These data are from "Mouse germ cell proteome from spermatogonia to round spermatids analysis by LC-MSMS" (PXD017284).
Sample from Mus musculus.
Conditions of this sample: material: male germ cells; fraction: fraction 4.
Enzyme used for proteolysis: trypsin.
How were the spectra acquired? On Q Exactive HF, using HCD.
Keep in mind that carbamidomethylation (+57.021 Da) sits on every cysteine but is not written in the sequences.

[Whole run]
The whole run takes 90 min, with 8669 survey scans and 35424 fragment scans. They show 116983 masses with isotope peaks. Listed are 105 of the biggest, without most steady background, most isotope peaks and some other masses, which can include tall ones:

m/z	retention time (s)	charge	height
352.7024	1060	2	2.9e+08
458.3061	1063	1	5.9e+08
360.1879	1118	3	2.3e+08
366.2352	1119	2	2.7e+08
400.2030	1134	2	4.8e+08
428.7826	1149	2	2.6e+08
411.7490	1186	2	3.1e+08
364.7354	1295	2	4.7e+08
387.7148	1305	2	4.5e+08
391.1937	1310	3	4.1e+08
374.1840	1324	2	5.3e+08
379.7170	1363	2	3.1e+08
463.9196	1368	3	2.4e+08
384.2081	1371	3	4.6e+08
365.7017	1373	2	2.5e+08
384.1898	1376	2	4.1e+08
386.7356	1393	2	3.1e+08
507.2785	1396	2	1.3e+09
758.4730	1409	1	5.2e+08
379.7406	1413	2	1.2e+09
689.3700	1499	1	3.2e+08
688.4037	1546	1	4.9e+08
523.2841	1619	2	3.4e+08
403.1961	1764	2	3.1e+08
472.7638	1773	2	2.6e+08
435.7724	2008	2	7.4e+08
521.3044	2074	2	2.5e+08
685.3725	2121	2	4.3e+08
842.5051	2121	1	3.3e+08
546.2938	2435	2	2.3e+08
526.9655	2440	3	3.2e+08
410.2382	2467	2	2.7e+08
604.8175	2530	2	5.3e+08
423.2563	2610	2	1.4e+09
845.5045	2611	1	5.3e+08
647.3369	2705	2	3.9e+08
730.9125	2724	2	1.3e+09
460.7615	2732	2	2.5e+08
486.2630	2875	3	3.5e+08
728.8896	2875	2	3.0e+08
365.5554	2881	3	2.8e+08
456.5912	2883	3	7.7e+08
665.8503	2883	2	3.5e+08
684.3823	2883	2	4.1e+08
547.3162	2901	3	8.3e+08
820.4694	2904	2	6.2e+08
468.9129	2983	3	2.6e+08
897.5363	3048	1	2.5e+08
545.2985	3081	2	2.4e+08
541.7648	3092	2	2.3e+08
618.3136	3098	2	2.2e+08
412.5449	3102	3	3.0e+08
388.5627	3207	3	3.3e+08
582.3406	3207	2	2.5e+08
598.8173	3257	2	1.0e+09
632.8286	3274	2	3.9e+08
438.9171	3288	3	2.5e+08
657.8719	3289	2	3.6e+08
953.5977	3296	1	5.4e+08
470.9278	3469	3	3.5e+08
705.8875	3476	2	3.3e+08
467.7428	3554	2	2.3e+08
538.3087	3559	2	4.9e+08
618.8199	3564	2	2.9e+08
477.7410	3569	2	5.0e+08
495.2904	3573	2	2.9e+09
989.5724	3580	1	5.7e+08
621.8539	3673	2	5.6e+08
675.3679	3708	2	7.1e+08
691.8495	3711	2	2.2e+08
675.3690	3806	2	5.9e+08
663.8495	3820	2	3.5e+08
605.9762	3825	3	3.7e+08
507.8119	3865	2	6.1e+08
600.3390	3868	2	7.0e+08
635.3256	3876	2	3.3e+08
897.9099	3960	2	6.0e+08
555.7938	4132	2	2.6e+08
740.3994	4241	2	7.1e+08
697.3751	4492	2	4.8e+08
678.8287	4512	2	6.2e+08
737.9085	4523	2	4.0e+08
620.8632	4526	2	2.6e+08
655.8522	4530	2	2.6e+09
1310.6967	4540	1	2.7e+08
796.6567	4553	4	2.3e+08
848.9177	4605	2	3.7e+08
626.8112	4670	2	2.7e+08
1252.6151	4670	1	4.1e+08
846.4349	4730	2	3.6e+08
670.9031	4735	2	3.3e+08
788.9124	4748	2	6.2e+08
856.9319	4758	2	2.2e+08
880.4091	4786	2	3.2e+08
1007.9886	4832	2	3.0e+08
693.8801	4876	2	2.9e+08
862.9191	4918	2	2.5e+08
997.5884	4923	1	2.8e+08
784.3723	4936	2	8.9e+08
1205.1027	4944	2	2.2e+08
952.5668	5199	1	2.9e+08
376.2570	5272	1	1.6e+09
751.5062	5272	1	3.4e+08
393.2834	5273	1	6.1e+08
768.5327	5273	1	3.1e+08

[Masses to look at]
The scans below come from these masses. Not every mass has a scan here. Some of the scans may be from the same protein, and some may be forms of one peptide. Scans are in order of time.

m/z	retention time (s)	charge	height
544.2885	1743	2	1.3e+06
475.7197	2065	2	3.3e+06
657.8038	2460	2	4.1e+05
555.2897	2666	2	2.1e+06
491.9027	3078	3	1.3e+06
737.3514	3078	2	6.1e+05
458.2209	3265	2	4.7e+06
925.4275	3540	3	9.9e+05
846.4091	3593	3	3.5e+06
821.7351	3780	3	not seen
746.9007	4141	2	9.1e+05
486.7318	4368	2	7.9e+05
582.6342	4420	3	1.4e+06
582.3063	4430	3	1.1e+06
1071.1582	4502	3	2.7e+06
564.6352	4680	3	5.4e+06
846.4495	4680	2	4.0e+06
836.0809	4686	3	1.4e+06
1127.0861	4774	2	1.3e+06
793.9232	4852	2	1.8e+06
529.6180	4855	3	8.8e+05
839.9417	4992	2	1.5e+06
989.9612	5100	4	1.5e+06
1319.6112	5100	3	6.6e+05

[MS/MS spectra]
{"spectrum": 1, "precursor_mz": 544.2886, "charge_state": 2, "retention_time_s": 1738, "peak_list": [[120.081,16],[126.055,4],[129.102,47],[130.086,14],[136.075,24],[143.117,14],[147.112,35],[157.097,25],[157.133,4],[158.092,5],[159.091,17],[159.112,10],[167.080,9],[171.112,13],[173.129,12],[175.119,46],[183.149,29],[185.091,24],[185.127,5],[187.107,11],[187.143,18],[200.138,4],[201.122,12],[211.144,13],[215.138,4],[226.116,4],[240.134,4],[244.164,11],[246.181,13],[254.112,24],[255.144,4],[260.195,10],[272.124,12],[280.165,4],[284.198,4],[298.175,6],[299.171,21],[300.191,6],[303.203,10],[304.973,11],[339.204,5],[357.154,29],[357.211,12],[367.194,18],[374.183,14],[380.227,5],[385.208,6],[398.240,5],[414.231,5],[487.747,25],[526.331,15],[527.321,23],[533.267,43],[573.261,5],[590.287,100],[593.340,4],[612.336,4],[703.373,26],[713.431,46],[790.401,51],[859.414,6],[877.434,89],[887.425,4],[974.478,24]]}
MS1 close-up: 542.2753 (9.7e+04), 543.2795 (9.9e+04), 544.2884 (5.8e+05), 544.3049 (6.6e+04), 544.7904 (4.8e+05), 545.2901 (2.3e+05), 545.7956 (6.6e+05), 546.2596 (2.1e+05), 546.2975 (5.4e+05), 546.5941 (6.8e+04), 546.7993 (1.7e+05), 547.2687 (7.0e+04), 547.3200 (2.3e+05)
Top hit: LPSSLGPSSSR
Certainty: 99%
Lower-ranked matches: none in contention
Protein: DDB1- and CUL4-associated factor 15 (Dcaf15, Q6PFH3)
Fragment assignments:
* 175.119 = y1
* 533.267 = y5
* 590.287 = y6
* 703.373 = y7
* 790.401 = y8
* 877.434 = y9
* 974.478 = y10
* 487.747 = y10++
* 211.144 = b2
* 298.175 = b3
* 385.208 = b4
* 158.092 = y1-NH3
* 573.261 = y6-NH3
* 280.165 = b3-H2O
* 367.194 = b4-H2O
* 183.149 = a2
* 357.211 = a4
* 143.117 = internal LG-CO
* 157.097 = internal PS-CO
* 167.080 = internal PS-H2O
* 171.112 = internal LG
* 173.129 = internal SL-CO
* 185.091 = internal PS
* 201.122 = internal SL
* 254.112 = internal PSS-H2O
* 272.124 = internal PSS

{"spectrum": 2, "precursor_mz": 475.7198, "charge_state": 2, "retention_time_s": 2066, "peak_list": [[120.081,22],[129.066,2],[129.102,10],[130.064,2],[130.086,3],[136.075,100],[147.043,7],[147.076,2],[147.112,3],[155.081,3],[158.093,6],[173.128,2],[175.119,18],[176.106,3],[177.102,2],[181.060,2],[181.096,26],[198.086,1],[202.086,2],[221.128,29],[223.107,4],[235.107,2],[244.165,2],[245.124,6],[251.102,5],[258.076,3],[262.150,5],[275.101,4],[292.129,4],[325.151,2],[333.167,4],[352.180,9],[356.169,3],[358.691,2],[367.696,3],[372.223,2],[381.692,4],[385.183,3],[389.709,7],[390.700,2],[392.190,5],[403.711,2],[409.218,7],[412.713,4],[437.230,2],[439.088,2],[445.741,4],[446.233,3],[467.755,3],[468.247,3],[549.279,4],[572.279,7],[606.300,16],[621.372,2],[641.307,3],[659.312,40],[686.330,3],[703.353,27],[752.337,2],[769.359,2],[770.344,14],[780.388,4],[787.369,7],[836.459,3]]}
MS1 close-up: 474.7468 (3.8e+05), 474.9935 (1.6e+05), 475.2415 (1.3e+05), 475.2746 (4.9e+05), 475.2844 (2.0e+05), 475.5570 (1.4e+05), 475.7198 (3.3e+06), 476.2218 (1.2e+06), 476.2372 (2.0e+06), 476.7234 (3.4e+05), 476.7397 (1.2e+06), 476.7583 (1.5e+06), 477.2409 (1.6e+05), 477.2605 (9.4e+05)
Top hit: YQSYFSR
Certainty: 99%
Lower-ranked matches: none in contention
Protein: Deubiquitinase MYSM1 (Mysm1, Q69Z66)
Fragment assignments:
* 175.119 = y1
* 262.150 = y2
* 409.218 = y3
* 572.279 = y4
* 659.312 = y5
* 787.369 = y6
* 292.129 = b2
* 158.093 = y1-NH3
* 245.124 = y2-NH3
* 392.190 = y3-NH3
* 641.307 = y5-H2O
* 769.359 = y6-H2O
* 770.344 = y6-NH3
* 385.183 = y6-H2O++
* 275.101 = b2-NH3
* 223.107 = internal SY-CO
* 235.107 = internal FS
* 251.102 = internal SY
* 120.081 = F immonium
* 136.075 = Y immonium

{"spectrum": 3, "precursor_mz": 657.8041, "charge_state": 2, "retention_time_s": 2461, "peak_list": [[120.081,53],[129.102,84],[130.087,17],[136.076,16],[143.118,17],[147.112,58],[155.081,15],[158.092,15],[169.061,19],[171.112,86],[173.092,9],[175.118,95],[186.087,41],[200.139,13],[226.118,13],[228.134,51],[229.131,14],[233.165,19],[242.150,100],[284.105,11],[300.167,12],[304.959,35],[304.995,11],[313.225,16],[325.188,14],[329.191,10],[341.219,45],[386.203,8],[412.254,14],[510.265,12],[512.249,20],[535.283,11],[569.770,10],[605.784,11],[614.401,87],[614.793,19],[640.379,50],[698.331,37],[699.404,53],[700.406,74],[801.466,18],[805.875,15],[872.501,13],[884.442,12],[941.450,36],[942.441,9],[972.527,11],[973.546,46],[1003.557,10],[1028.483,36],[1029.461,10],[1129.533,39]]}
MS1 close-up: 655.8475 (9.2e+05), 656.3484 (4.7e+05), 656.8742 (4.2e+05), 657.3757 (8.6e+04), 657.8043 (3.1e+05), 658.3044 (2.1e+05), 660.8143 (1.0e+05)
Top hit: GQTSGSVWSSYR
Certainty: 99%
Lower-ranked matches: none in contention
Protein: DDB1- and CUL4-associated factor 15 (Dcaf15, Q6PFH3)
Fragment assignments:
* 175.118 = y1
* 512.249 = y4
* 698.331 = y5
* 884.442 = y7
* 941.450 = y8
* 1028.483 = y9
* 1129.533 = y10
* 186.087 = b2
* 169.061 = b2-NH3
* 158.092 = a2
* 136.076 = Y immonium

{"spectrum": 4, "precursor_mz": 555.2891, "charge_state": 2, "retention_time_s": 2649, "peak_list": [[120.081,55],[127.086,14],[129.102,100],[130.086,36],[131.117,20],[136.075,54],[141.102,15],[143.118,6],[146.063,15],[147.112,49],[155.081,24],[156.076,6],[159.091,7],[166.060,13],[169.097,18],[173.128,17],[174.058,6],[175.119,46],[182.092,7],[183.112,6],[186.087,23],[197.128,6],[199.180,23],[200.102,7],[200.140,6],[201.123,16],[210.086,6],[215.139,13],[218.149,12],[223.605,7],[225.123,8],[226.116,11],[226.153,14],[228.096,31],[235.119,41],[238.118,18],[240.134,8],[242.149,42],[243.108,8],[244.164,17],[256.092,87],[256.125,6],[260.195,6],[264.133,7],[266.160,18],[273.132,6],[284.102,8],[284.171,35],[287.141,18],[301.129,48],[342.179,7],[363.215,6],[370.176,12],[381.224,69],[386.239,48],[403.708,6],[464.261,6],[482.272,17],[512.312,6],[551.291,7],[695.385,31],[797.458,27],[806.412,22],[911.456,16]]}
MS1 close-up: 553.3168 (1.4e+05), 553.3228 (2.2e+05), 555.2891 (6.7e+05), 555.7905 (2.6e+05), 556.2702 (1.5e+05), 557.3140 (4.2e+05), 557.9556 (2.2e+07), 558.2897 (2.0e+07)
Top hit: [Acetyl]-MLQNVTPHK
Certainty: 99%
Lower-ranked matches: none in contention
Protein: Bromodomain-containing protein 2 (Brd2, Q7JJ13)
Fragment assignments:
* 147.112 = y1
* 284.171 = y2
* 381.224 = y3
* 482.272 = y4
* 695.385 = y6
* 174.058 = b1
* 287.141 = b2
* 129.102 = y1-H2O
* 130.086 = y1-NH3
* 266.160 = y2-H2O
* 363.215 = y3-H2O
* 464.261 = y4-H2O
* 806.412 = y7-NH3
* 403.708 = y7-NH3++
* 146.063 = a1
* 342.179 = internal QNV

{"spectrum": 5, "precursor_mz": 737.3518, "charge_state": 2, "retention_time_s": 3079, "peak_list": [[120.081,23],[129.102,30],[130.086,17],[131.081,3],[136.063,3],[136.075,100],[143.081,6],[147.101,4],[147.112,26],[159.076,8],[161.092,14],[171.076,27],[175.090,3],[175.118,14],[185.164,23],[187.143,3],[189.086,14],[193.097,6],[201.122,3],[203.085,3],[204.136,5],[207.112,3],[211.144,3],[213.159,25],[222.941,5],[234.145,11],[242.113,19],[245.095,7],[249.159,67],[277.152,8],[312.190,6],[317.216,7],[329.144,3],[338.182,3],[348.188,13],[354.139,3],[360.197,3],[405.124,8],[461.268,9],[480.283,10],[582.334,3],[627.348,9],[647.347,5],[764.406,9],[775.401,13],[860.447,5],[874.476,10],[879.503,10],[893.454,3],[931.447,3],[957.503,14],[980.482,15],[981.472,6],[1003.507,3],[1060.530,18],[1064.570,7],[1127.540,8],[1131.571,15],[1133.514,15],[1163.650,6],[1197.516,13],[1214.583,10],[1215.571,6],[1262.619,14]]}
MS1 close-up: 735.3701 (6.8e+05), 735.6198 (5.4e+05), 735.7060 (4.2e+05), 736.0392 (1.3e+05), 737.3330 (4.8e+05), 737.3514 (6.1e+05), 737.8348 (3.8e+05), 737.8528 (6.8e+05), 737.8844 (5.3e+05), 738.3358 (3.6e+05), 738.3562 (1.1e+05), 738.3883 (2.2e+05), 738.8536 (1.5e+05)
Top hit: TSASFSEHFYGLK
Certainty: 99%
Lower-ranked matches: none in contention
Protein: Peroxisome assembly protein 12 (Pex12, Q8VC48)
Fragment assignments:
* 147.112 = y1
* 317.216 = y3
* 480.283 = y4
* 627.348 = y5
* 764.406 = y6
* 893.454 = y7
* 980.482 = y8
* 1127.540 = y9
* 1214.583 = y10
* 189.086 = b2
* 129.102 = y1-H2O
* 130.086 = y1-NH3
* 171.076 = b2-H2O
* 242.113 = b3-H2O
* 329.144 = b4-H2O
* 161.092 = a2
* 131.081 = internal SA-CO
* 159.076 = internal SA
* 354.139 = internal SEH
* 120.081 = F immonium
* 136.075 = Y immonium
Probable second peptide in the scan: LVMAGEVTNSLGQR (2+, m/z 737.88): y1 175.118, b2 213.159, y3 360.197, y7 775.401, y8 874.476, y9 1003.507, y10 1060.530, y11 1131.571, y12 1262.619

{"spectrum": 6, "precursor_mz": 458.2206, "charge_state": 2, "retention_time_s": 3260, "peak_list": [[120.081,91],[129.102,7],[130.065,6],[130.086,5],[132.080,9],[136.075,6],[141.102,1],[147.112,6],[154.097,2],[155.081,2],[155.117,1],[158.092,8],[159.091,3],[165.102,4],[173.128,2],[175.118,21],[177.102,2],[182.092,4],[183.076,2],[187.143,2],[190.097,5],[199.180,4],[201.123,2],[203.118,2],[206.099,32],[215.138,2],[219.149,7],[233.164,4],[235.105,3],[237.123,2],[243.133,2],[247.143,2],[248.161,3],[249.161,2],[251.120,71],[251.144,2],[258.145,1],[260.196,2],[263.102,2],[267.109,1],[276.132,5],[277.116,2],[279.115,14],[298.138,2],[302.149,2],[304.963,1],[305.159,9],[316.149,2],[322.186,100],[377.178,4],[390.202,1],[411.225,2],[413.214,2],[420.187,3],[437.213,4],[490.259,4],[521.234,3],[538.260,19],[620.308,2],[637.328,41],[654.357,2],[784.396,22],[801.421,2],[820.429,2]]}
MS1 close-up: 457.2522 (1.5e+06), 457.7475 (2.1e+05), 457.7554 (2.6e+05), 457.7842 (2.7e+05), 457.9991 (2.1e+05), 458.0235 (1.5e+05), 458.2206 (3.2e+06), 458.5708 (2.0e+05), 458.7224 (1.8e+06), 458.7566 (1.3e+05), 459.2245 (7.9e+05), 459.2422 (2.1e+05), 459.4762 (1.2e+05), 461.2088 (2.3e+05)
Top hit: MFVTDFR
Certainty: 99%
Lower-ranked matches: none in contention
Protein: Cell division control protein 45 homolog (Cdc45, Q9Z1X9)
Fragment assignments:
* 175.118 = y1
* 322.186 = y2
* 437.213 = y3
* 538.260 = y4
* 637.328 = y5
* 784.396 = y6
* 279.115 = b2
* 158.092 = y1-NH3
* 305.159 = y2-NH3
* 420.187 = y3-NH3
* 521.234 = y4-NH3
* 620.308 = y5-NH3
* 251.120 = a2
* 173.128 = internal VT-CO
* 201.123 = internal VT
* 219.149 = internal FV-CO
* 235.105 = internal DF-CO
* 247.143 = internal FV
* 263.102 = internal DF
* 298.138 = internal VTD-H2O
* 316.149 = internal VTD
* 120.081 = F immonium

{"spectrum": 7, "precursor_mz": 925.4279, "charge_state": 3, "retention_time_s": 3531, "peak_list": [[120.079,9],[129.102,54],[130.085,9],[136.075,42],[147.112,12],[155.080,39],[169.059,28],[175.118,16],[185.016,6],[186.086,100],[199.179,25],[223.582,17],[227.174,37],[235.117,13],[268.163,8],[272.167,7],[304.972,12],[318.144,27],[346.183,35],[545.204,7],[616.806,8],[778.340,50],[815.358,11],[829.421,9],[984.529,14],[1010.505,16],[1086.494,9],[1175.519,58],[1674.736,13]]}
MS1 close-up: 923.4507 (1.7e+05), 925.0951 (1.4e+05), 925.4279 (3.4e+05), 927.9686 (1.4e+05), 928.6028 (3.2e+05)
Top hit: GQVPGYPASQNPGMTLPHYPYGDGNR picked at isotope +1
Certainty: 90%
Lower-ranked matches: none in contention
Protein: BAG family molecular chaperone regulator 4 (Bag4, Q8CI61)
Fragment assignments:
* 175.118 = y1
* 346.183 = y3
* 778.340 = y7
* 1175.519 = y10
* 1086.494 = y20++
* 186.086 = b2
* 169.059 = b2-NH3
* 155.080 = internal PG
* 235.117 = internal PH
* 318.144 = internal PGY
* 136.075 = Y immonium

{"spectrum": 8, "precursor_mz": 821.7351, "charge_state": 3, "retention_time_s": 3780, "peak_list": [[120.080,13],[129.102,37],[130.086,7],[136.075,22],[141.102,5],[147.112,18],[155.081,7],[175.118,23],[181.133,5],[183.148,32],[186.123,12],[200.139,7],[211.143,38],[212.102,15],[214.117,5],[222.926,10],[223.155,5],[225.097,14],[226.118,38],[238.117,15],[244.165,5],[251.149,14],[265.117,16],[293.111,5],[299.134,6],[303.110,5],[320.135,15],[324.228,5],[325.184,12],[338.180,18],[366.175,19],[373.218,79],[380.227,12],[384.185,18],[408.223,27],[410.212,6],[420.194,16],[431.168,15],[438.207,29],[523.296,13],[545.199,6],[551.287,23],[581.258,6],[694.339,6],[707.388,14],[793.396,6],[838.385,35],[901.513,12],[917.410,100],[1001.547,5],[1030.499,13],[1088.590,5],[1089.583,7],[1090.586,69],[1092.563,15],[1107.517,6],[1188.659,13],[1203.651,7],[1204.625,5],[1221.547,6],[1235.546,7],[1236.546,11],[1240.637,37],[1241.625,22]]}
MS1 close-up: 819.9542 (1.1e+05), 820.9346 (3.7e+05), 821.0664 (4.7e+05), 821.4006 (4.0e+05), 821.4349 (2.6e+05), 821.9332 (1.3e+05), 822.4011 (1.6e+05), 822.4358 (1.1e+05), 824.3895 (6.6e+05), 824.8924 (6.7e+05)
Top hit: MGNQPPGGVPGTQPLLPNSMDPTR picked at isotope +2
Certainty: 90%
Lower-ranked matches: none in contention
Protein: Single-stranded DNA-binding protein 3 (Ssbp3, Q9D032)
Fragment assignments:
* 175.118 = y1
* 373.218 = y3
* 917.410 = y8
* 1030.499 = y9
* 1240.637 = y11
* 303.110 = b3
* 431.168 = b4
* 838.385 = b9
* 212.102 = internal PGG
* 214.117 = internal GGV
* 299.134 = internal PNS
* 324.228 = internal PLL
* 325.184 = internal LPN
* 384.185 = internal PGTQ
* 408.223 = internal PPGGV
* 545.199 = internal PNSMD

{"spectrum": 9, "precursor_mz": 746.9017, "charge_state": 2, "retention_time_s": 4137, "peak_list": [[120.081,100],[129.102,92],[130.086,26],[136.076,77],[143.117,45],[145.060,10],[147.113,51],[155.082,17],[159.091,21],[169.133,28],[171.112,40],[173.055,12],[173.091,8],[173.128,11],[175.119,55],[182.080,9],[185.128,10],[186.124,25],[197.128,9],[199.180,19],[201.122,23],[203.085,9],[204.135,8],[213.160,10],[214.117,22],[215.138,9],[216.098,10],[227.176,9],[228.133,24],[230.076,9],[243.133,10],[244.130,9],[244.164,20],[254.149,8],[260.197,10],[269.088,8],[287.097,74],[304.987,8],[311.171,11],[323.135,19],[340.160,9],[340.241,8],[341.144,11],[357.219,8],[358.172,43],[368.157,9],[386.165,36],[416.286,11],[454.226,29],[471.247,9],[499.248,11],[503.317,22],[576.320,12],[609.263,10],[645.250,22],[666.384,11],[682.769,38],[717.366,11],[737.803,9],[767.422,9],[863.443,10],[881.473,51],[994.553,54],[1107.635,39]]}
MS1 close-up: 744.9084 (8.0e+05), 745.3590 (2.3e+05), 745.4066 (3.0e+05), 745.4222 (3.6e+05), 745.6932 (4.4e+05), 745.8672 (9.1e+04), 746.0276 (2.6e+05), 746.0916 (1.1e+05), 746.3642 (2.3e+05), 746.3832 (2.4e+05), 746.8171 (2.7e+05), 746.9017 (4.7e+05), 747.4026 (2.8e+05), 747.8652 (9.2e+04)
Top hit: GDNVLINTYSGVLK
Certainty: 99%
Lower-ranked matches: none in contention
Protein: Mitogen-activated protein kinase kinase kinase 5 (Map3k5, O35099)
Fragment assignments:
* 147.113 = y1
* 260.197 = y2
* 416.286 = y4
* 503.317 = y5
* 666.384 = y6
* 767.422 = y7
* 881.473 = y8
* 994.553 = y9
* 1107.635 = y10
* 173.055 = b2
* 287.097 = b3
* 386.165 = b4
* 499.248 = b5
* 129.102 = y1-H2O
* 130.086 = y1-NH3
* 269.088 = b3-H2O
* 368.157 = b4-H2O
* 145.060 = a2
* 358.172 = a4
* 244.130 = internal SGV
* 136.076 = Y immonium

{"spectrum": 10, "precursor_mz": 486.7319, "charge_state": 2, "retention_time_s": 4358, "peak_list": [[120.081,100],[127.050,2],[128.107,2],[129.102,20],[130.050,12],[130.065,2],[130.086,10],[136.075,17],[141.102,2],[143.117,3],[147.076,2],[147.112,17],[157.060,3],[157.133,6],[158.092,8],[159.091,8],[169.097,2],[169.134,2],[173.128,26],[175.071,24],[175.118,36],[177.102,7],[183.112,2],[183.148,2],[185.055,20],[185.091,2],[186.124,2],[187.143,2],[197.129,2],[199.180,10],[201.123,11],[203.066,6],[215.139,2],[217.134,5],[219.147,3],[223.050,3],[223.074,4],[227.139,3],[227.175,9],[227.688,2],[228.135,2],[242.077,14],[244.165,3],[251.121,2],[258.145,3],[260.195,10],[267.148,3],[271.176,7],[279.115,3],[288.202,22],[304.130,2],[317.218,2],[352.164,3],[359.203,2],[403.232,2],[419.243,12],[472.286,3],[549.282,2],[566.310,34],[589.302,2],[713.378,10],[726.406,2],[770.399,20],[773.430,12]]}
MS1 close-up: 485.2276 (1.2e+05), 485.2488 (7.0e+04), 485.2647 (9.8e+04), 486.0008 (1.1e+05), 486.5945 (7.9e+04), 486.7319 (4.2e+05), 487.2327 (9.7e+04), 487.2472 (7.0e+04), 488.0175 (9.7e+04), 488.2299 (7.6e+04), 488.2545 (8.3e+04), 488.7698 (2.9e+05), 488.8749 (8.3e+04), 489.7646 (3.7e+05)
Top hit: DSGFFMLR
Certainty: 99%
Lower-ranked matches: none in contention
Protein: Mitogen-activated protein kinase kinase kinase 5 (Map3k5, O35099)
Fragment assignments:
* 175.118 = y1
* 288.202 = y2
* 419.243 = y3
* 566.310 = y4
* 713.378 = y5
* 770.399 = y6
* 203.066 = b2
* 158.092 = y1-NH3
* 271.176 = y2-NH3
* 549.282 = y4-NH3
* 185.055 = b2-H2O
* 242.077 = b3-H2O
* 175.071 = a2
* 251.121 = internal FM-CO
* 279.115 = internal FM
* 352.164 = internal GFF
* 120.081 = F immonium

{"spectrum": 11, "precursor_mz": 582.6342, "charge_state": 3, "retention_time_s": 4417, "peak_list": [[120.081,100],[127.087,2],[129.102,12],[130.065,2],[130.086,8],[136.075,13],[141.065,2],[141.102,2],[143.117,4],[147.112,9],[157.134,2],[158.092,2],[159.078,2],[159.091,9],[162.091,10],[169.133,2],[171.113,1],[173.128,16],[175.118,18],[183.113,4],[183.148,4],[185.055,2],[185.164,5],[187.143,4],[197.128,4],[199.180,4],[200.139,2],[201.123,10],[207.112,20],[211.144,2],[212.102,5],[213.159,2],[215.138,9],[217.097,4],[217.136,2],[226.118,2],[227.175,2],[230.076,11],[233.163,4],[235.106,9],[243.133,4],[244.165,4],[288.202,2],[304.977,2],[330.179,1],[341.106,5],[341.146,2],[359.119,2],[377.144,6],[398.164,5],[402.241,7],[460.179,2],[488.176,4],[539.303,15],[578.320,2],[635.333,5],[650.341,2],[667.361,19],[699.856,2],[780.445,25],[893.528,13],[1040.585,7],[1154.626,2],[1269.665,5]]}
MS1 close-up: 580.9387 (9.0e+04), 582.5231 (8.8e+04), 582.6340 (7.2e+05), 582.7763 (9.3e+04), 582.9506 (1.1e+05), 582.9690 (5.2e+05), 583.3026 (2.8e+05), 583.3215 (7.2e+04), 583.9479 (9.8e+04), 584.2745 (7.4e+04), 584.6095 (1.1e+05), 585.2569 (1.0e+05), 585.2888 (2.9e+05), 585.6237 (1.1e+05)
Top hit: FSLENN[Deamidated]FLLQHNIR
Certainty: 60%
Lower-ranked matches: FSLEN[Deamidated]NFLLQHNIR 40%
The peaks do not settle the modification site.
Protein: Signal transducer and activator of transcription 1 (Stat1, P42225)
Fragment assignments (best match):
* 175.118 = y1
* 288.202 = y2
* 402.241 = y3
* 539.303 = y4
* 667.361 = y5
* 780.445 = y6
* 893.528 = y7
* 578.320 = y9++
* 1269.665 = y10
* 635.333 = y10++
* 699.856 = y11++
* 235.106 = b2
* 158.092 = y1-NH3
* 217.097 = b2-H2O
* 330.179 = b3-H2O
* 207.112 = a2
* 173.128 = internal SL-CO
* 183.113 = internal SL-H2O
* 199.180 = internal LL-CO
* 201.123 = internal SL
* 215.138 = internal LE-CO
* 227.175 = internal LL
* 230.076 = internal NN[Deamidated]
* 243.133 = internal LE
* 341.106 = internal ENN[Deamidated]-H2O
* 359.119 = internal ENN[Deamidated]
* 377.144 = internal NN[Deamidated]F
* 120.081 = F immonium

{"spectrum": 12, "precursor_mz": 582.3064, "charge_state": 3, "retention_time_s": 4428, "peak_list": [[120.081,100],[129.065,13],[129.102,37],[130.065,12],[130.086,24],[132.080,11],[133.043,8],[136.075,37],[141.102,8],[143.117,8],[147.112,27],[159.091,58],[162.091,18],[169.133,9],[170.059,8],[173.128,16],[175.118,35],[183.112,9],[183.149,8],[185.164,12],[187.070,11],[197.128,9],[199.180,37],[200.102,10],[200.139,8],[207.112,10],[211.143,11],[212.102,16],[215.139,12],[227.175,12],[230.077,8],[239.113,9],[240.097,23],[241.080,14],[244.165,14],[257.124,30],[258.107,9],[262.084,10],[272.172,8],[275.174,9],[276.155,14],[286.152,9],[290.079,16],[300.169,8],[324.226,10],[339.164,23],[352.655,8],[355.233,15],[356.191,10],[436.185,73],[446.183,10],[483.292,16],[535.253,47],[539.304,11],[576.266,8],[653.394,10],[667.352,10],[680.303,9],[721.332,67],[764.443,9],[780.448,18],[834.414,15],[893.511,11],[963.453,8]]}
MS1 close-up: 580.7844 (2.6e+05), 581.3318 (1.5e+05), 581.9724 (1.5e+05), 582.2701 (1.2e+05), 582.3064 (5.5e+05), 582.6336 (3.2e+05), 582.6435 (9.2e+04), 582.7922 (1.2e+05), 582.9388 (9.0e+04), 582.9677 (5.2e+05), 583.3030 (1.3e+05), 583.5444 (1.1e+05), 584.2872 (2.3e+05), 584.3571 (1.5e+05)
Top hit: LIQQVAQEIWVCEK picked at isotope +1
Certainty: 90%
Lower-ranked matches: none in contention
Protein: ATP-binding cassette sub-family F member 2 (Abcf2, Q99LE6)
Fragment assignments:
* 147.112 = y1
* 276.155 = y2
* 436.185 = y3
* 535.253 = y4
* 721.332 = y5
* 834.414 = y6
* 963.453 = y7
* 227.175 = b2
* 355.233 = b3
* 483.292 = b4
* 653.394 = b6
* 129.102 = y1-H2O
* 130.086 = y1-NH3
* 352.655 = y5-NH3++
* 199.180 = a2
* 356.191 = internal QQV
* 446.183 = internal WVC
* 133.043 = C(cam) immonium
* 159.091 = W immonium

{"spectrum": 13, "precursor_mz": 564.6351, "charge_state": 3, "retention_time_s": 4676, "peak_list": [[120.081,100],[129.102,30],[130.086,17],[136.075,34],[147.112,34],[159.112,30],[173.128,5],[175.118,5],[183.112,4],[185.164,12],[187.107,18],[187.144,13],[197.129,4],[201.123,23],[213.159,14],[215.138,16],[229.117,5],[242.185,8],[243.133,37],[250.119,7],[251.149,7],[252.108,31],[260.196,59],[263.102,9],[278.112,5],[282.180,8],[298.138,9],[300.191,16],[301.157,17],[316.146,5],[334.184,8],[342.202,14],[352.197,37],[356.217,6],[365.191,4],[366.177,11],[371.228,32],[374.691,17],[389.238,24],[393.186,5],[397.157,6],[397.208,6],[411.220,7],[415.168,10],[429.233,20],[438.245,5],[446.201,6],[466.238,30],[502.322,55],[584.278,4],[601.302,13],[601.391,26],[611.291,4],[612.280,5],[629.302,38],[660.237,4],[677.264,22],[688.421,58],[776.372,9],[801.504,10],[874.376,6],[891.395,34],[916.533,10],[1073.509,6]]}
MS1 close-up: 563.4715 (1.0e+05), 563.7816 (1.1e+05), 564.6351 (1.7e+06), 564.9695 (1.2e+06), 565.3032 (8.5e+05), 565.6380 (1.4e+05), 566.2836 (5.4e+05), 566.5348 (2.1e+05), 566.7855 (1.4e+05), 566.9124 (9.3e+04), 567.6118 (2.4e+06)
Top hit: TLHNYFDLSVIELK
Certainty: 99%
Lower-ranked matches: none in contention
Protein: Cell division control protein 45 homolog (Cdc45, Q9Z1X9)
Fragment assignments:
* 147.112 = y1
* 260.196 = y2
* 389.238 = y3
* 502.322 = y4
* 601.391 = y5
* 688.421 = y6
* 801.504 = y7
* 916.533 = y8
* 215.138 = b2
* 352.197 = b3
* 466.238 = b4
* 629.302 = b5
* 776.372 = b6
* 891.395 = b7
* 446.201 = b7++
* 129.102 = y1-H2O
* 130.086 = y1-NH3
* 242.185 = y2-H2O
* 371.228 = y3-H2O
* 197.129 = b2-H2O
* 334.184 = b3-H2O
* 611.291 = b5-H2O
* 612.280 = b5-NH3
* 874.376 = b7-NH3
* 1073.509 = b9-H2O
* 187.144 = a2
* 438.245 = a4
* 159.112 = internal SV-CO
* 173.128 = internal LS-CO
* 183.112 = internal LS-H2O
* 185.164 = internal VI-CO
* 187.107 = internal SV
* 201.123 = internal LS
* 213.159 = internal VI
* 229.117 = internal DL
* 243.133 = internal IE
* 250.119 = internal NY-CO
* 251.149 = internal LH
* 252.108 = internal HN
* 263.102 = internal FD
* 278.112 = internal NY
* 282.180 = internal LSV-H2O
* 300.191 = internal LSV
* 342.202 = internal VIE
* 356.217 = internal IEL
* 365.191 = internal LHN
* 415.168 = internal HNY
* 429.233 = internal SVIE
* 120.081 = F immonium
* 136.075 = Y immonium

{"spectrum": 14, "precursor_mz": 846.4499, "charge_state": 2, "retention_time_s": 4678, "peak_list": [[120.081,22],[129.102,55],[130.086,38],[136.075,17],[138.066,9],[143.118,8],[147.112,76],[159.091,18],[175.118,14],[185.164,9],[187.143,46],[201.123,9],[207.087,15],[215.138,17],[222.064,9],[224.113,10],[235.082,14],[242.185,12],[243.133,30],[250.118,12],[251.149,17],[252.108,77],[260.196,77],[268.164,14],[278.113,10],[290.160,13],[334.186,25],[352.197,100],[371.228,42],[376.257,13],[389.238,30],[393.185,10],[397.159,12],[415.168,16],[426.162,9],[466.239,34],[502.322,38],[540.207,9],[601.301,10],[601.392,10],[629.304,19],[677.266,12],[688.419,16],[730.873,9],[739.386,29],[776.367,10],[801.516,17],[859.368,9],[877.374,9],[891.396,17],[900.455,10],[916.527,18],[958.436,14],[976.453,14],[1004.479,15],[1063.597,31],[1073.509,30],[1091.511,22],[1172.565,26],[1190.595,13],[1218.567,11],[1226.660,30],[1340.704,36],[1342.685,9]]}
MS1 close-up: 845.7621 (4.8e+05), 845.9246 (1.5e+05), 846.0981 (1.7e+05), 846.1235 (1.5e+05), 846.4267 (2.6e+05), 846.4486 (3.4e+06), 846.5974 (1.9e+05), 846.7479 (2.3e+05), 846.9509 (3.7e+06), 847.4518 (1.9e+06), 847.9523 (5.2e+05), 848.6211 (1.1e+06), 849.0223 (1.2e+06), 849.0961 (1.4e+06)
Same neutral mass as scan 13, in a different charge state and at about the same time. The peaks in common include that scan's b7, y1, y2, y3, y4, y5, y6 and y8.
Top hit: TLHNYFDLSVIELK
Certainty: 99%
Lower-ranked matches: none in contention
Protein: Cell division control protein 45 homolog (Cdc45, Q9Z1X9)
Fragment assignments:
* 147.112 = y1
* 260.196 = y2
* 389.238 = y3
* 502.322 = y4
* 601.392 = y5
* 688.419 = y6
* 916.527 = y8
* 1063.597 = y9
* 1226.660 = y10
* 1340.704 = y11
* 739.386 = y12++
* 215.138 = b2
* 352.197 = b3
* 466.239 = b4
* 629.304 = b5
* 776.367 = b6
* 891.396 = b7
* 1004.479 = b8
* 1091.511 = b9
* 129.102 = y1-H2O
* 130.086 = y1-NH3
* 242.185 = y2-H2O
* 371.228 = y3-H2O
* 730.873 = y12-NH3++
* 334.186 = b3-H2O
* 1073.509 = b9-H2O
* 1172.565 = b10-H2O
* 187.143 = a2
* 201.123 = internal LS
* 224.113 = internal HN-CO
* 243.133 = internal IE
* 250.118 = internal NY-CO
* 251.149 = internal LH
* 252.108 = internal HN
* 278.113 = internal NY
* 415.168 = internal HNY
* 426.162 = internal YFD
* 540.207 = internal NYFD
* 120.081 = F immonium
* 136.075 = Y immonium

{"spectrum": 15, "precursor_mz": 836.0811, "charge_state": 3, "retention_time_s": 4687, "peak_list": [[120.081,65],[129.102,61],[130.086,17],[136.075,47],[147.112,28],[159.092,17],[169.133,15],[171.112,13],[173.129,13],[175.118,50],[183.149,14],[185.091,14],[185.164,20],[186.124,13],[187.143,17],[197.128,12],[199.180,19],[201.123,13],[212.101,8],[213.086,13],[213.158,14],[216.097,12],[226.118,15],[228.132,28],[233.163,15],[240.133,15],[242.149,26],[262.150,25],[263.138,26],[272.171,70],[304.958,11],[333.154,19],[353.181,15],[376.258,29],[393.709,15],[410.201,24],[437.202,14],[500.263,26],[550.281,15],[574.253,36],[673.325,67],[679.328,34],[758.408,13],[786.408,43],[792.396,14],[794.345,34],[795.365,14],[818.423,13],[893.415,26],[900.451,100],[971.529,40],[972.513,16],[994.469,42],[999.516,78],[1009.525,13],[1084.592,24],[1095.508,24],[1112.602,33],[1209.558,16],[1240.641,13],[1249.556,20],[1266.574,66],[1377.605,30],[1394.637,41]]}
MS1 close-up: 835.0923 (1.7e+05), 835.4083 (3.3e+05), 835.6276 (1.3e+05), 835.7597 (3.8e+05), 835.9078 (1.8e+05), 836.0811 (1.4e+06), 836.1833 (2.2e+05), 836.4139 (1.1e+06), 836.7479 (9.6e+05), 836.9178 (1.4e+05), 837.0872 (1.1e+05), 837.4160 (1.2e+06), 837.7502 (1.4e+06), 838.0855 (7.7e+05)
Top hit: RSSNEVLNVIQGNTTVDELMMR
Certainty: 99%
Lower-ranked matches: none in contention
Protein: FAS-associated factor 1 (Faf1, P54731)
Fragment assignments:
* 175.118 = y1
* 437.202 = y3
* 550.281 = y4
* 679.328 = y5
* 794.345 = y6
* 893.415 = y7
* 994.469 = y8
* 1095.508 = y9
* 1209.558 = y10
* 1266.574 = y11
* 1394.637 = y12
* 574.253 = b5
* 673.325 = b6
* 786.408 = b7
* 393.709 = b7++
* 900.451 = b8
* 999.516 = b9
* 500.263 = b9++
* 1112.602 = b10
* 1240.641 = b11
* 1249.556 = y11-NH3
* 1377.605 = y12-NH3
* 758.408 = a7
* 971.529 = a9
* 173.129 = internal TV-CO
* 185.164 = internal VL-CO
* 201.123 = internal TV
* 213.158 = internal VL
* 216.097 = internal NT
* 228.132 = internal LN
* 242.149 = internal IQ

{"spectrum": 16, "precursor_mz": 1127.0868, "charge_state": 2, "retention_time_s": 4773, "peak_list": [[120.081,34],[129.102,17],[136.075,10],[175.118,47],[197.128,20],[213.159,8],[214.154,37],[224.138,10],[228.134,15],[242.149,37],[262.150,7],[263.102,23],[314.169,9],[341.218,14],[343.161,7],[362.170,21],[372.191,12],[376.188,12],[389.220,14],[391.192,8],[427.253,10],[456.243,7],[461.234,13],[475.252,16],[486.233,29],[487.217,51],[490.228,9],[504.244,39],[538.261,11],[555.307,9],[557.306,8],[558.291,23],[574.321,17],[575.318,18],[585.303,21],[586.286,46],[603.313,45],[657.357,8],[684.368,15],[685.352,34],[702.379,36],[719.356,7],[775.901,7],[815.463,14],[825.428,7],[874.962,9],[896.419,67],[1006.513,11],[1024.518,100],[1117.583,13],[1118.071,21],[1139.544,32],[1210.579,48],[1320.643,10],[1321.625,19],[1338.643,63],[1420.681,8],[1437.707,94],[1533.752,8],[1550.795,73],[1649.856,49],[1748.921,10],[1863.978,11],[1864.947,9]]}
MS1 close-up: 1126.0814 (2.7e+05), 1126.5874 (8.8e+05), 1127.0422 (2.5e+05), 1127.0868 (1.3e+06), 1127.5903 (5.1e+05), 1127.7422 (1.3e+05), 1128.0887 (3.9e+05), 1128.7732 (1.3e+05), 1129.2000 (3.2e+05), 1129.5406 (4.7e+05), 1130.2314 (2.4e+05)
Top hit: QLFDVVIVQADKPNFFTDR picked at isotope +1
Certainty: 99%
Lower-ranked matches: none in contention
Protein: 5'-nucleotidase domain containing 2 (Nt5dc2, A0A2I3BR81)
Fragment assignments:
* 175.118 = y1
* 391.192 = y3
* 538.261 = y4
* 896.419 = y7
* 1024.518 = y8
* 1139.544 = y9
* 1210.579 = y10
* 1338.643 = y11
* 1437.707 = y12
* 719.356 = y12++
* 1550.795 = y13
* 775.901 = y13++
* 1649.856 = y14
* 825.428 = y14++
* 1748.921 = y15
* 874.962 = y15++
* 242.149 = b2
* 389.220 = b3
* 504.244 = b4
* 603.313 = b5
* 702.379 = b6
* 815.463 = b7
* 1006.513 = y8-H2O
* 1321.625 = y11-NH3
* 1420.681 = y12-NH3
* 1533.752 = y13-NH3
* 224.138 = b2-H2O
* 372.191 = b3-NH3
* 486.233 = b4-H2O
* 487.217 = b4-NH3
* 585.303 = b5-H2O
* 586.286 = b5-NH3
* 684.368 = b6-H2O
* 685.352 = b6-NH3
* 214.154 = a2
* 575.318 = a5
* 1117.583 = parent-H2O++
* 1118.071 = parent-NH3++
* 213.159 = internal VI
* 228.134 = internal VQ
* 263.102 = internal FD
* 314.169 = internal DVV
* 341.218 = internal IVQ
* 362.170 = internal FDV
* 376.188 = internal LFD
* 427.253 = internal DVVI
* 475.252 = internal LFDV
* 120.081 = F immonium

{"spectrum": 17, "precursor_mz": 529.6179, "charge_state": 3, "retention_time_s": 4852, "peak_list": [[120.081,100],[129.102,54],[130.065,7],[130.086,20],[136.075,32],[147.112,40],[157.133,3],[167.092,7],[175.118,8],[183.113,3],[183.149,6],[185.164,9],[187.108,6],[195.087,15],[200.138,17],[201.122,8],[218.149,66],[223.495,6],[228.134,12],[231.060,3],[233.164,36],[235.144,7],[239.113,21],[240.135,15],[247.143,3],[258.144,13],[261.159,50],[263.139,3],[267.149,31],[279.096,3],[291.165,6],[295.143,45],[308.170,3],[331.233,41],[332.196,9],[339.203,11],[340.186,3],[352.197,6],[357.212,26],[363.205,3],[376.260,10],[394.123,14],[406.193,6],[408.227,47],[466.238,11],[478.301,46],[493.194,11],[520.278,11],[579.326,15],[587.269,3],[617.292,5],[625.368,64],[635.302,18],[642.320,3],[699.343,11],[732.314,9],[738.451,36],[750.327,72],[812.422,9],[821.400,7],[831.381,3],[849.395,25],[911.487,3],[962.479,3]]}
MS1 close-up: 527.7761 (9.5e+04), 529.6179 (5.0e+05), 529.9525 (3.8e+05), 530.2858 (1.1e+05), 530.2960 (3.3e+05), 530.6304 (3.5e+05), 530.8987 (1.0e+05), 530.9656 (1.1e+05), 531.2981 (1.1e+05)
Top hit: KEVYDDVLFFLAK
Certainty: 99%
Lower-ranked matches: none in contention
Protein: Pre-mRNA-processing factor 40 homolog B (Prpf40b, Q80W14)
Fragment assignments:
* 147.112 = y1
* 218.149 = y2
* 331.233 = y3
* 478.301 = y4
* 625.368 = y5
* 738.451 = y6
* 258.144 = b2
* 357.212 = b3
* 520.278 = b4
* 635.302 = b5
* 750.327 = b6
* 849.395 = b7
* 962.479 = b8
* 129.102 = y1-H2O
* 130.086 = y1-NH3
* 200.138 = y2-H2O
* 201.122 = y2-NH3
* 240.135 = b2-H2O
* 339.203 = b3-H2O
* 340.186 = b3-NH3
* 617.292 = b5-H2O
* 732.314 = b6-H2O
* 831.381 = b7-H2O
* 821.400 = a7
* 231.060 = internal DD
* 233.164 = internal LF-CO
* 235.144 = internal VY-CO
* 261.159 = internal LF
* 263.139 = internal VY
* 267.149 = internal FF-CO
* 279.096 = internal YD
* 295.143 = internal FF
* 332.196 = internal FLA
* 394.123 = internal YDD
* 408.227 = internal LFF
* 493.194 = internal VYDD
* 120.081 = F immonium
* 136.075 = Y immonium

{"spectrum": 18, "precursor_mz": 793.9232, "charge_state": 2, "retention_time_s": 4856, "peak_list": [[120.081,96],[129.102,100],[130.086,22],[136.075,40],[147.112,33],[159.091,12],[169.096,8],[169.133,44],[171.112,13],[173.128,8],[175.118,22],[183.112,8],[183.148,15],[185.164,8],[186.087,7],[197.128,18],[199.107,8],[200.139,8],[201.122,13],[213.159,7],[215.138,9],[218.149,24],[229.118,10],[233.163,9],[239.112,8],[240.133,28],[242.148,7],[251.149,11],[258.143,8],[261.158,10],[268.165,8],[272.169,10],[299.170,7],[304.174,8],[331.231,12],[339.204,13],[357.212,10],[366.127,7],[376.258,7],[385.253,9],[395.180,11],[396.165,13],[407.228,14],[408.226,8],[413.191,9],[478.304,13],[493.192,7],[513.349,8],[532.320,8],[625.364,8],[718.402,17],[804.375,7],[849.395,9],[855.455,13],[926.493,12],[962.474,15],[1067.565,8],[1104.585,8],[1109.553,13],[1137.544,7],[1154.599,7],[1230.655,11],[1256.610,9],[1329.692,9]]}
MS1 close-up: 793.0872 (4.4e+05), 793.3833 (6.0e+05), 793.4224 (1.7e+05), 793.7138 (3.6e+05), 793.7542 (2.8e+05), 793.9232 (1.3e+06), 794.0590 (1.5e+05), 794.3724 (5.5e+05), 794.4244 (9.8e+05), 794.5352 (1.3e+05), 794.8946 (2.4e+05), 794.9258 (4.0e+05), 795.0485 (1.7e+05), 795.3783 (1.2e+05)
The same neutral mass as scan 17, at another charge and at about the same time. The peaks in common include that scan's b3, b7, b8, y1, y2, y3, y4 and y5.
Top hit: KEVYDDVLFFLAK
Certainty: 99%
Lower-ranked matches: none in contention
Protein: Pre-mRNA-processing factor 40 homolog B (Prpf40b, Q80W14)
Fragment assignments:
* 147.112 = y1
* 218.149 = y2
* 331.231 = y3
* 478.304 = y4
* 625.364 = y5
* 1067.565 = y9
* 1230.655 = y10
* 1329.692 = y11
* 258.143 = b2
* 357.212 = b3
* 849.395 = b7
* 962.474 = b8
* 1109.553 = b9
* 1256.610 = b10
* 129.102 = y1-H2O
* 130.086 = y1-NH3
* 200.139 = y2-H2O
* 201.122 = y2-NH3
* 240.133 = b2-H2O
* 339.204 = b3-H2O
* 185.164 = internal VL-CO
* 213.159 = internal VL
* 229.118 = internal EV
* 233.163 = internal LF-CO
* 261.158 = internal LF
* 408.226 = internal LFF
* 493.192 = internal VYDD
* 120.081 = F immonium
* 136.075 = Y immonium
Probable second peptide in the scan: QFHLAPVMDDAEVAHWFLPR (3+, m/z 793.72): y1 175.118, y2 272.169, y3 385.253, b3 413.191, y4 532.320, y5 718.402, y6 855.455, y7 926.493, y9 1154.599

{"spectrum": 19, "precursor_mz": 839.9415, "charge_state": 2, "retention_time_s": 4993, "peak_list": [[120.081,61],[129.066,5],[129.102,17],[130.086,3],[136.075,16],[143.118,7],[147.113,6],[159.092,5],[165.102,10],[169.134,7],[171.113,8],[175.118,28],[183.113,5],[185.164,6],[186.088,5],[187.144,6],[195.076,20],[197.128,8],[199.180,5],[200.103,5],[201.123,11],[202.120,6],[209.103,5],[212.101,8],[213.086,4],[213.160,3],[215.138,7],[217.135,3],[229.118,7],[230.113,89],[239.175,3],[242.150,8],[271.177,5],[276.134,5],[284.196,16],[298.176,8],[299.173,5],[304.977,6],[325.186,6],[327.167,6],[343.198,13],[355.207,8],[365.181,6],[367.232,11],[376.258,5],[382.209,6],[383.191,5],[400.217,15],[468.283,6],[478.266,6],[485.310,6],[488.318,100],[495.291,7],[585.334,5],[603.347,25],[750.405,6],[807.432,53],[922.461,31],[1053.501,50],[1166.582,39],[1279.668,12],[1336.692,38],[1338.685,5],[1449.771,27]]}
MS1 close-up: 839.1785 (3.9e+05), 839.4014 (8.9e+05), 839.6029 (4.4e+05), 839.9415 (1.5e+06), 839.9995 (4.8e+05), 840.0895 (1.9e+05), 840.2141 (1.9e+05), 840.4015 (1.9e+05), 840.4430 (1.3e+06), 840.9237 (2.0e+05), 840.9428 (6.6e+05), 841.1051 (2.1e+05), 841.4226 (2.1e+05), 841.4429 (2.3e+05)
Top hit: TQLGLLMDGFN[Deamidated]SLLR
Certainty: 99%
Lower-ranked matches: none in contention
Protein: Phosphatidylinositol-3-phosphatase SAC1 (Sacm1l, Q9EP69)
Fragment assignments:
* 175.118 = y1
* 488.318 = y4
* 603.347 = y5
* 750.405 = y6
* 807.432 = y7
* 922.461 = y8
* 1053.501 = y9
* 1166.582 = y10
* 1279.668 = y11
* 1336.692 = y12
* 1449.771 = y13
* 230.113 = b2
* 343.198 = b3
* 400.217 = b4
* 271.177 = y2-NH3
* 585.334 = y5-H2O
* 212.101 = b2-H2O
* 213.086 = b2-NH3
* 325.186 = b3-H2O
* 382.209 = b4-H2O
* 383.191 = b4-NH3
* 495.291 = b5-H2O
* 202.120 = a2
* 143.118 = internal LG-CO
* 171.113 = internal LG
* 183.113 = internal SL-H2O
* 201.123 = internal SL
* 242.150 = internal QL
* 284.196 = internal LGL
* 299.173 = internal QLG
* 120.081 = F immonium

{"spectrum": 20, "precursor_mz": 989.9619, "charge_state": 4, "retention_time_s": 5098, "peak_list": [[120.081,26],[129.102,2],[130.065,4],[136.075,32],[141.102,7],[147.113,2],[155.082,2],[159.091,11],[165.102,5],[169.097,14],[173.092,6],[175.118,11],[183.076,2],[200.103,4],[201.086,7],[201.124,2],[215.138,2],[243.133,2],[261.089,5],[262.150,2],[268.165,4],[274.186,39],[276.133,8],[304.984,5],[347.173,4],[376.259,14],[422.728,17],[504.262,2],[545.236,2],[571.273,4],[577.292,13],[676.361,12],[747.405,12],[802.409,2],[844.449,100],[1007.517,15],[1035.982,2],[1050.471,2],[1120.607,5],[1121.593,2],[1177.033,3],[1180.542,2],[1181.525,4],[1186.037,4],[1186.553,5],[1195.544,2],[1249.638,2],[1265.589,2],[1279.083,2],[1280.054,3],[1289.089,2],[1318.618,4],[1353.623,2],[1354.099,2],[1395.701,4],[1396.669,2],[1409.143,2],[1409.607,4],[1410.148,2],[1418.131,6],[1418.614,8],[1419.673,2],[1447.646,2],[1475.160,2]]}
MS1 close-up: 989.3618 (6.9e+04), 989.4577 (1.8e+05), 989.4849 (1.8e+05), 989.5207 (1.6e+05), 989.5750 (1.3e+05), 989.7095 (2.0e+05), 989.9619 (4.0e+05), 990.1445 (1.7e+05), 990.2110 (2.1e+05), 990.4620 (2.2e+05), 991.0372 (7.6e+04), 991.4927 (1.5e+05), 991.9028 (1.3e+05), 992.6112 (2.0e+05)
Top hit: EAFQSFLDELHETGQLHSMSTWMELYPAVSTDVR picked at isotope +2
Certainty: 80%
Lower-ranked matches: EAFQSFLDELHETGQ[Deamidated]LHSMSTWMELYPAVSTDVR picked at isotope +1 5%
Deamidation and a 13C precursor both add about 1 Da.
Protein: Pre-mRNA-processing factor 40 homolog B (Prpf40b, Q80W14)
Fragment assignments (best match):
* 175.118 = y1
* 274.186 = y2
* 577.292 = y5
* 676.361 = y6
* 747.405 = y7
* 844.449 = y8
* 422.728 = y8++
* 1007.517 = y9
* 504.262 = y9++
* 1120.607 = y10
* 1249.638 = y11
* 201.086 = b2
* 1180.542 = b10
* 1418.131 = b24++
* 183.076 = b2-H2O
* 545.236 = b5-H2O
* 1186.037 = b21-H2O++
* 1279.083 = b22-H2O++
* 1409.607 = b24-NH3++
* 173.092 = a2
* 141.102 = internal PA-CO
* 169.097 = internal PA
* 215.138 = internal EL-CO
* 243.133 = internal EL
* 261.089 = internal ME
* 268.165 = internal PAV
* 276.133 = internal FQ
* 347.173 = internal AFQ
* 571.273 = internal PAVSTD
* 120.081 = F immonium
* 136.075 = Y immonium
* 159.091 = W immonium

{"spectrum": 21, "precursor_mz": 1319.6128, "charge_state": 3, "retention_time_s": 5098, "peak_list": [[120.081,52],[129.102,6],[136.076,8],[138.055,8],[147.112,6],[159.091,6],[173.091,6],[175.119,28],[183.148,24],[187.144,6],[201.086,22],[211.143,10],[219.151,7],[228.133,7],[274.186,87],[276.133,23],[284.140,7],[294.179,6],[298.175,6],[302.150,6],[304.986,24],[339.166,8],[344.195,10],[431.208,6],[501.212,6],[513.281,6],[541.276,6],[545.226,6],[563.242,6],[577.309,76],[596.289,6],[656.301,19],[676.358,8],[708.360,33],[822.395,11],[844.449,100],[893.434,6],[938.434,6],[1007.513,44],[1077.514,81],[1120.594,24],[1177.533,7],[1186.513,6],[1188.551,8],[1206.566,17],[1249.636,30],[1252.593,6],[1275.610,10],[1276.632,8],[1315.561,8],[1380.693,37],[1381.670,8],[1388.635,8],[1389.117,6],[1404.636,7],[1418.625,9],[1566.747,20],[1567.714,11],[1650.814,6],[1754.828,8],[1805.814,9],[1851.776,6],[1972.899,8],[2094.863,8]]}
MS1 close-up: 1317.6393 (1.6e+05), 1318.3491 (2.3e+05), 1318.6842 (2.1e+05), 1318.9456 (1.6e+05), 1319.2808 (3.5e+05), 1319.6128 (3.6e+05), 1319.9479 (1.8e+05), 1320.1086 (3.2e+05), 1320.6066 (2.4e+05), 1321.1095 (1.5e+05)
Top hit: EAFQSFLDELHETGQLHSMSTWMELYPAVSTDVR picked at isotope +2
Certainty: 85%
Lower-ranked matches: EAFQSFLDELHETGQ[Deamidated]LHSMSTWMELYPAVSTDVR picked at isotope +1 5%
Deamidation and a 13C precursor both add about 1 Da.
Protein: Pre-mRNA-processing factor 40 homolog B (Prpf40b, Q80W14)
Fragment assignments (best match):
* 175.119 = y1
* 274.186 = y2
* 676.358 = y6
* 844.449 = y8
* 1007.513 = y9
* 1120.594 = y10
* 1249.636 = y11
* 1380.693 = y12
* 1566.747 = y13
* 1754.828 = y15
* 1972.899 = y17
* 201.086 = b2
* 563.242 = b5
* 938.434 = b8
* 545.226 = b5-H2O
* 1186.513 = b21-NH3++
* 173.091 = a2
* 276.133 = internal FQ
* 120.081 = F immonium
* 136.076 = Y immonium
* 159.091 = W immonium

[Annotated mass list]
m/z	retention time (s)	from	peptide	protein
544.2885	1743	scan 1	LPSSLGPSSSR	Dcaf15
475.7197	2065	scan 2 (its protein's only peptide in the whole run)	YQSYFSR	Mysm1 (rests on one peptide)
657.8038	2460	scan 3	GQTSGSVWSSYR	Dcaf15
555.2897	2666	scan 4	[Acetyl]-MLQNVTPHK	Brd2
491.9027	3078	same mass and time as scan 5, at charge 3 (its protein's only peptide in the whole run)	TSASFSEHFYGLK	Pex12 (rests on one peptide)
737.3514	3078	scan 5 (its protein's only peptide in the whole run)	TSASFSEHFYGLK	Pex12 (rests on one peptide)
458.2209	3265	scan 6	MFVTDFR	Cdc45
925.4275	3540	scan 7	GQVPGYPASQNPGMTLPHYPYGDGNR picked at isotope +1	Bag4
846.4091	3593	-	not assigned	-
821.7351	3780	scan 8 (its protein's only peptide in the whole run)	MGNQPPGGVPGTQPLLPNSMDPTR picked at isotope +2	Ssbp3 (rests on one peptide)
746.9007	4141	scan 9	GDNVLINTYSGVLK	Map3k5
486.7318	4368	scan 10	DSGFFMLR	Map3k5
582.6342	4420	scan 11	FSLENN[Deamidated]FLLQHNIR (site uncertain)	Stat1
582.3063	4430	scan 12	LIQQVAQEIWVCEK picked at isotope +1	Abcf2
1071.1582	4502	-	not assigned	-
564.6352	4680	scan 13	TLHNYFDLSVIELK	Cdc45
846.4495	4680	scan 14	TLHNYFDLSVIELK	Cdc45
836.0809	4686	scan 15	RSSNEVLNVIQGNTTVDELMMR	Faf1
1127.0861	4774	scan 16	QLFDVVIVQADKPNFFTDR picked at isotope +1	Nt5dc2
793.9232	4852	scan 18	KEVYDDVLFFLAK	Prpf40b
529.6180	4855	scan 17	KEVYDDVLFFLAK	Prpf40b
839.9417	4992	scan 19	TQLGLLMDGFN[Deamidated]SLLR	Sacm1l
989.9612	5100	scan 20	EAFQSFLDELHETGQLHSMSTWMELYPAVSTDVR picked at isotope +2 (uncertain)	Prpf40b
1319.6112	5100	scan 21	EAFQSFLDELHETGQLHSMSTWMELYPAVSTDVR picked at isotope +2	Prpf40b

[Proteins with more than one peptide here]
- Scans 1 and 3: 2 peptides of DDB1- and CUL4-associated factor 15 (Dcaf15, Q6PFH3). These scans cover residues 344-354 and 541-552 of its 600 residues.
- Scans 6, 13 and 14: 2 peptides of Cell division control protein 45 homolog (Cdc45, Q9Z1X9). These scans cover residues 1-7 and 537-550 of its 566 residues.
- Scans 9 and 10: 2 peptides of Mitogen-activated protein kinase kinase kinase 5 (Map3k5, O35099). These scans cover residues 813-826 and 1045-1052 of its 1380 residues.
- Scans 17, 18, 20 and 21: 2 peptides of Pre-mRNA-processing factor 40 homolog B (Prpf40b, Q80W14). These scans cover residues 388-400 and 495-528 of its 870 residues.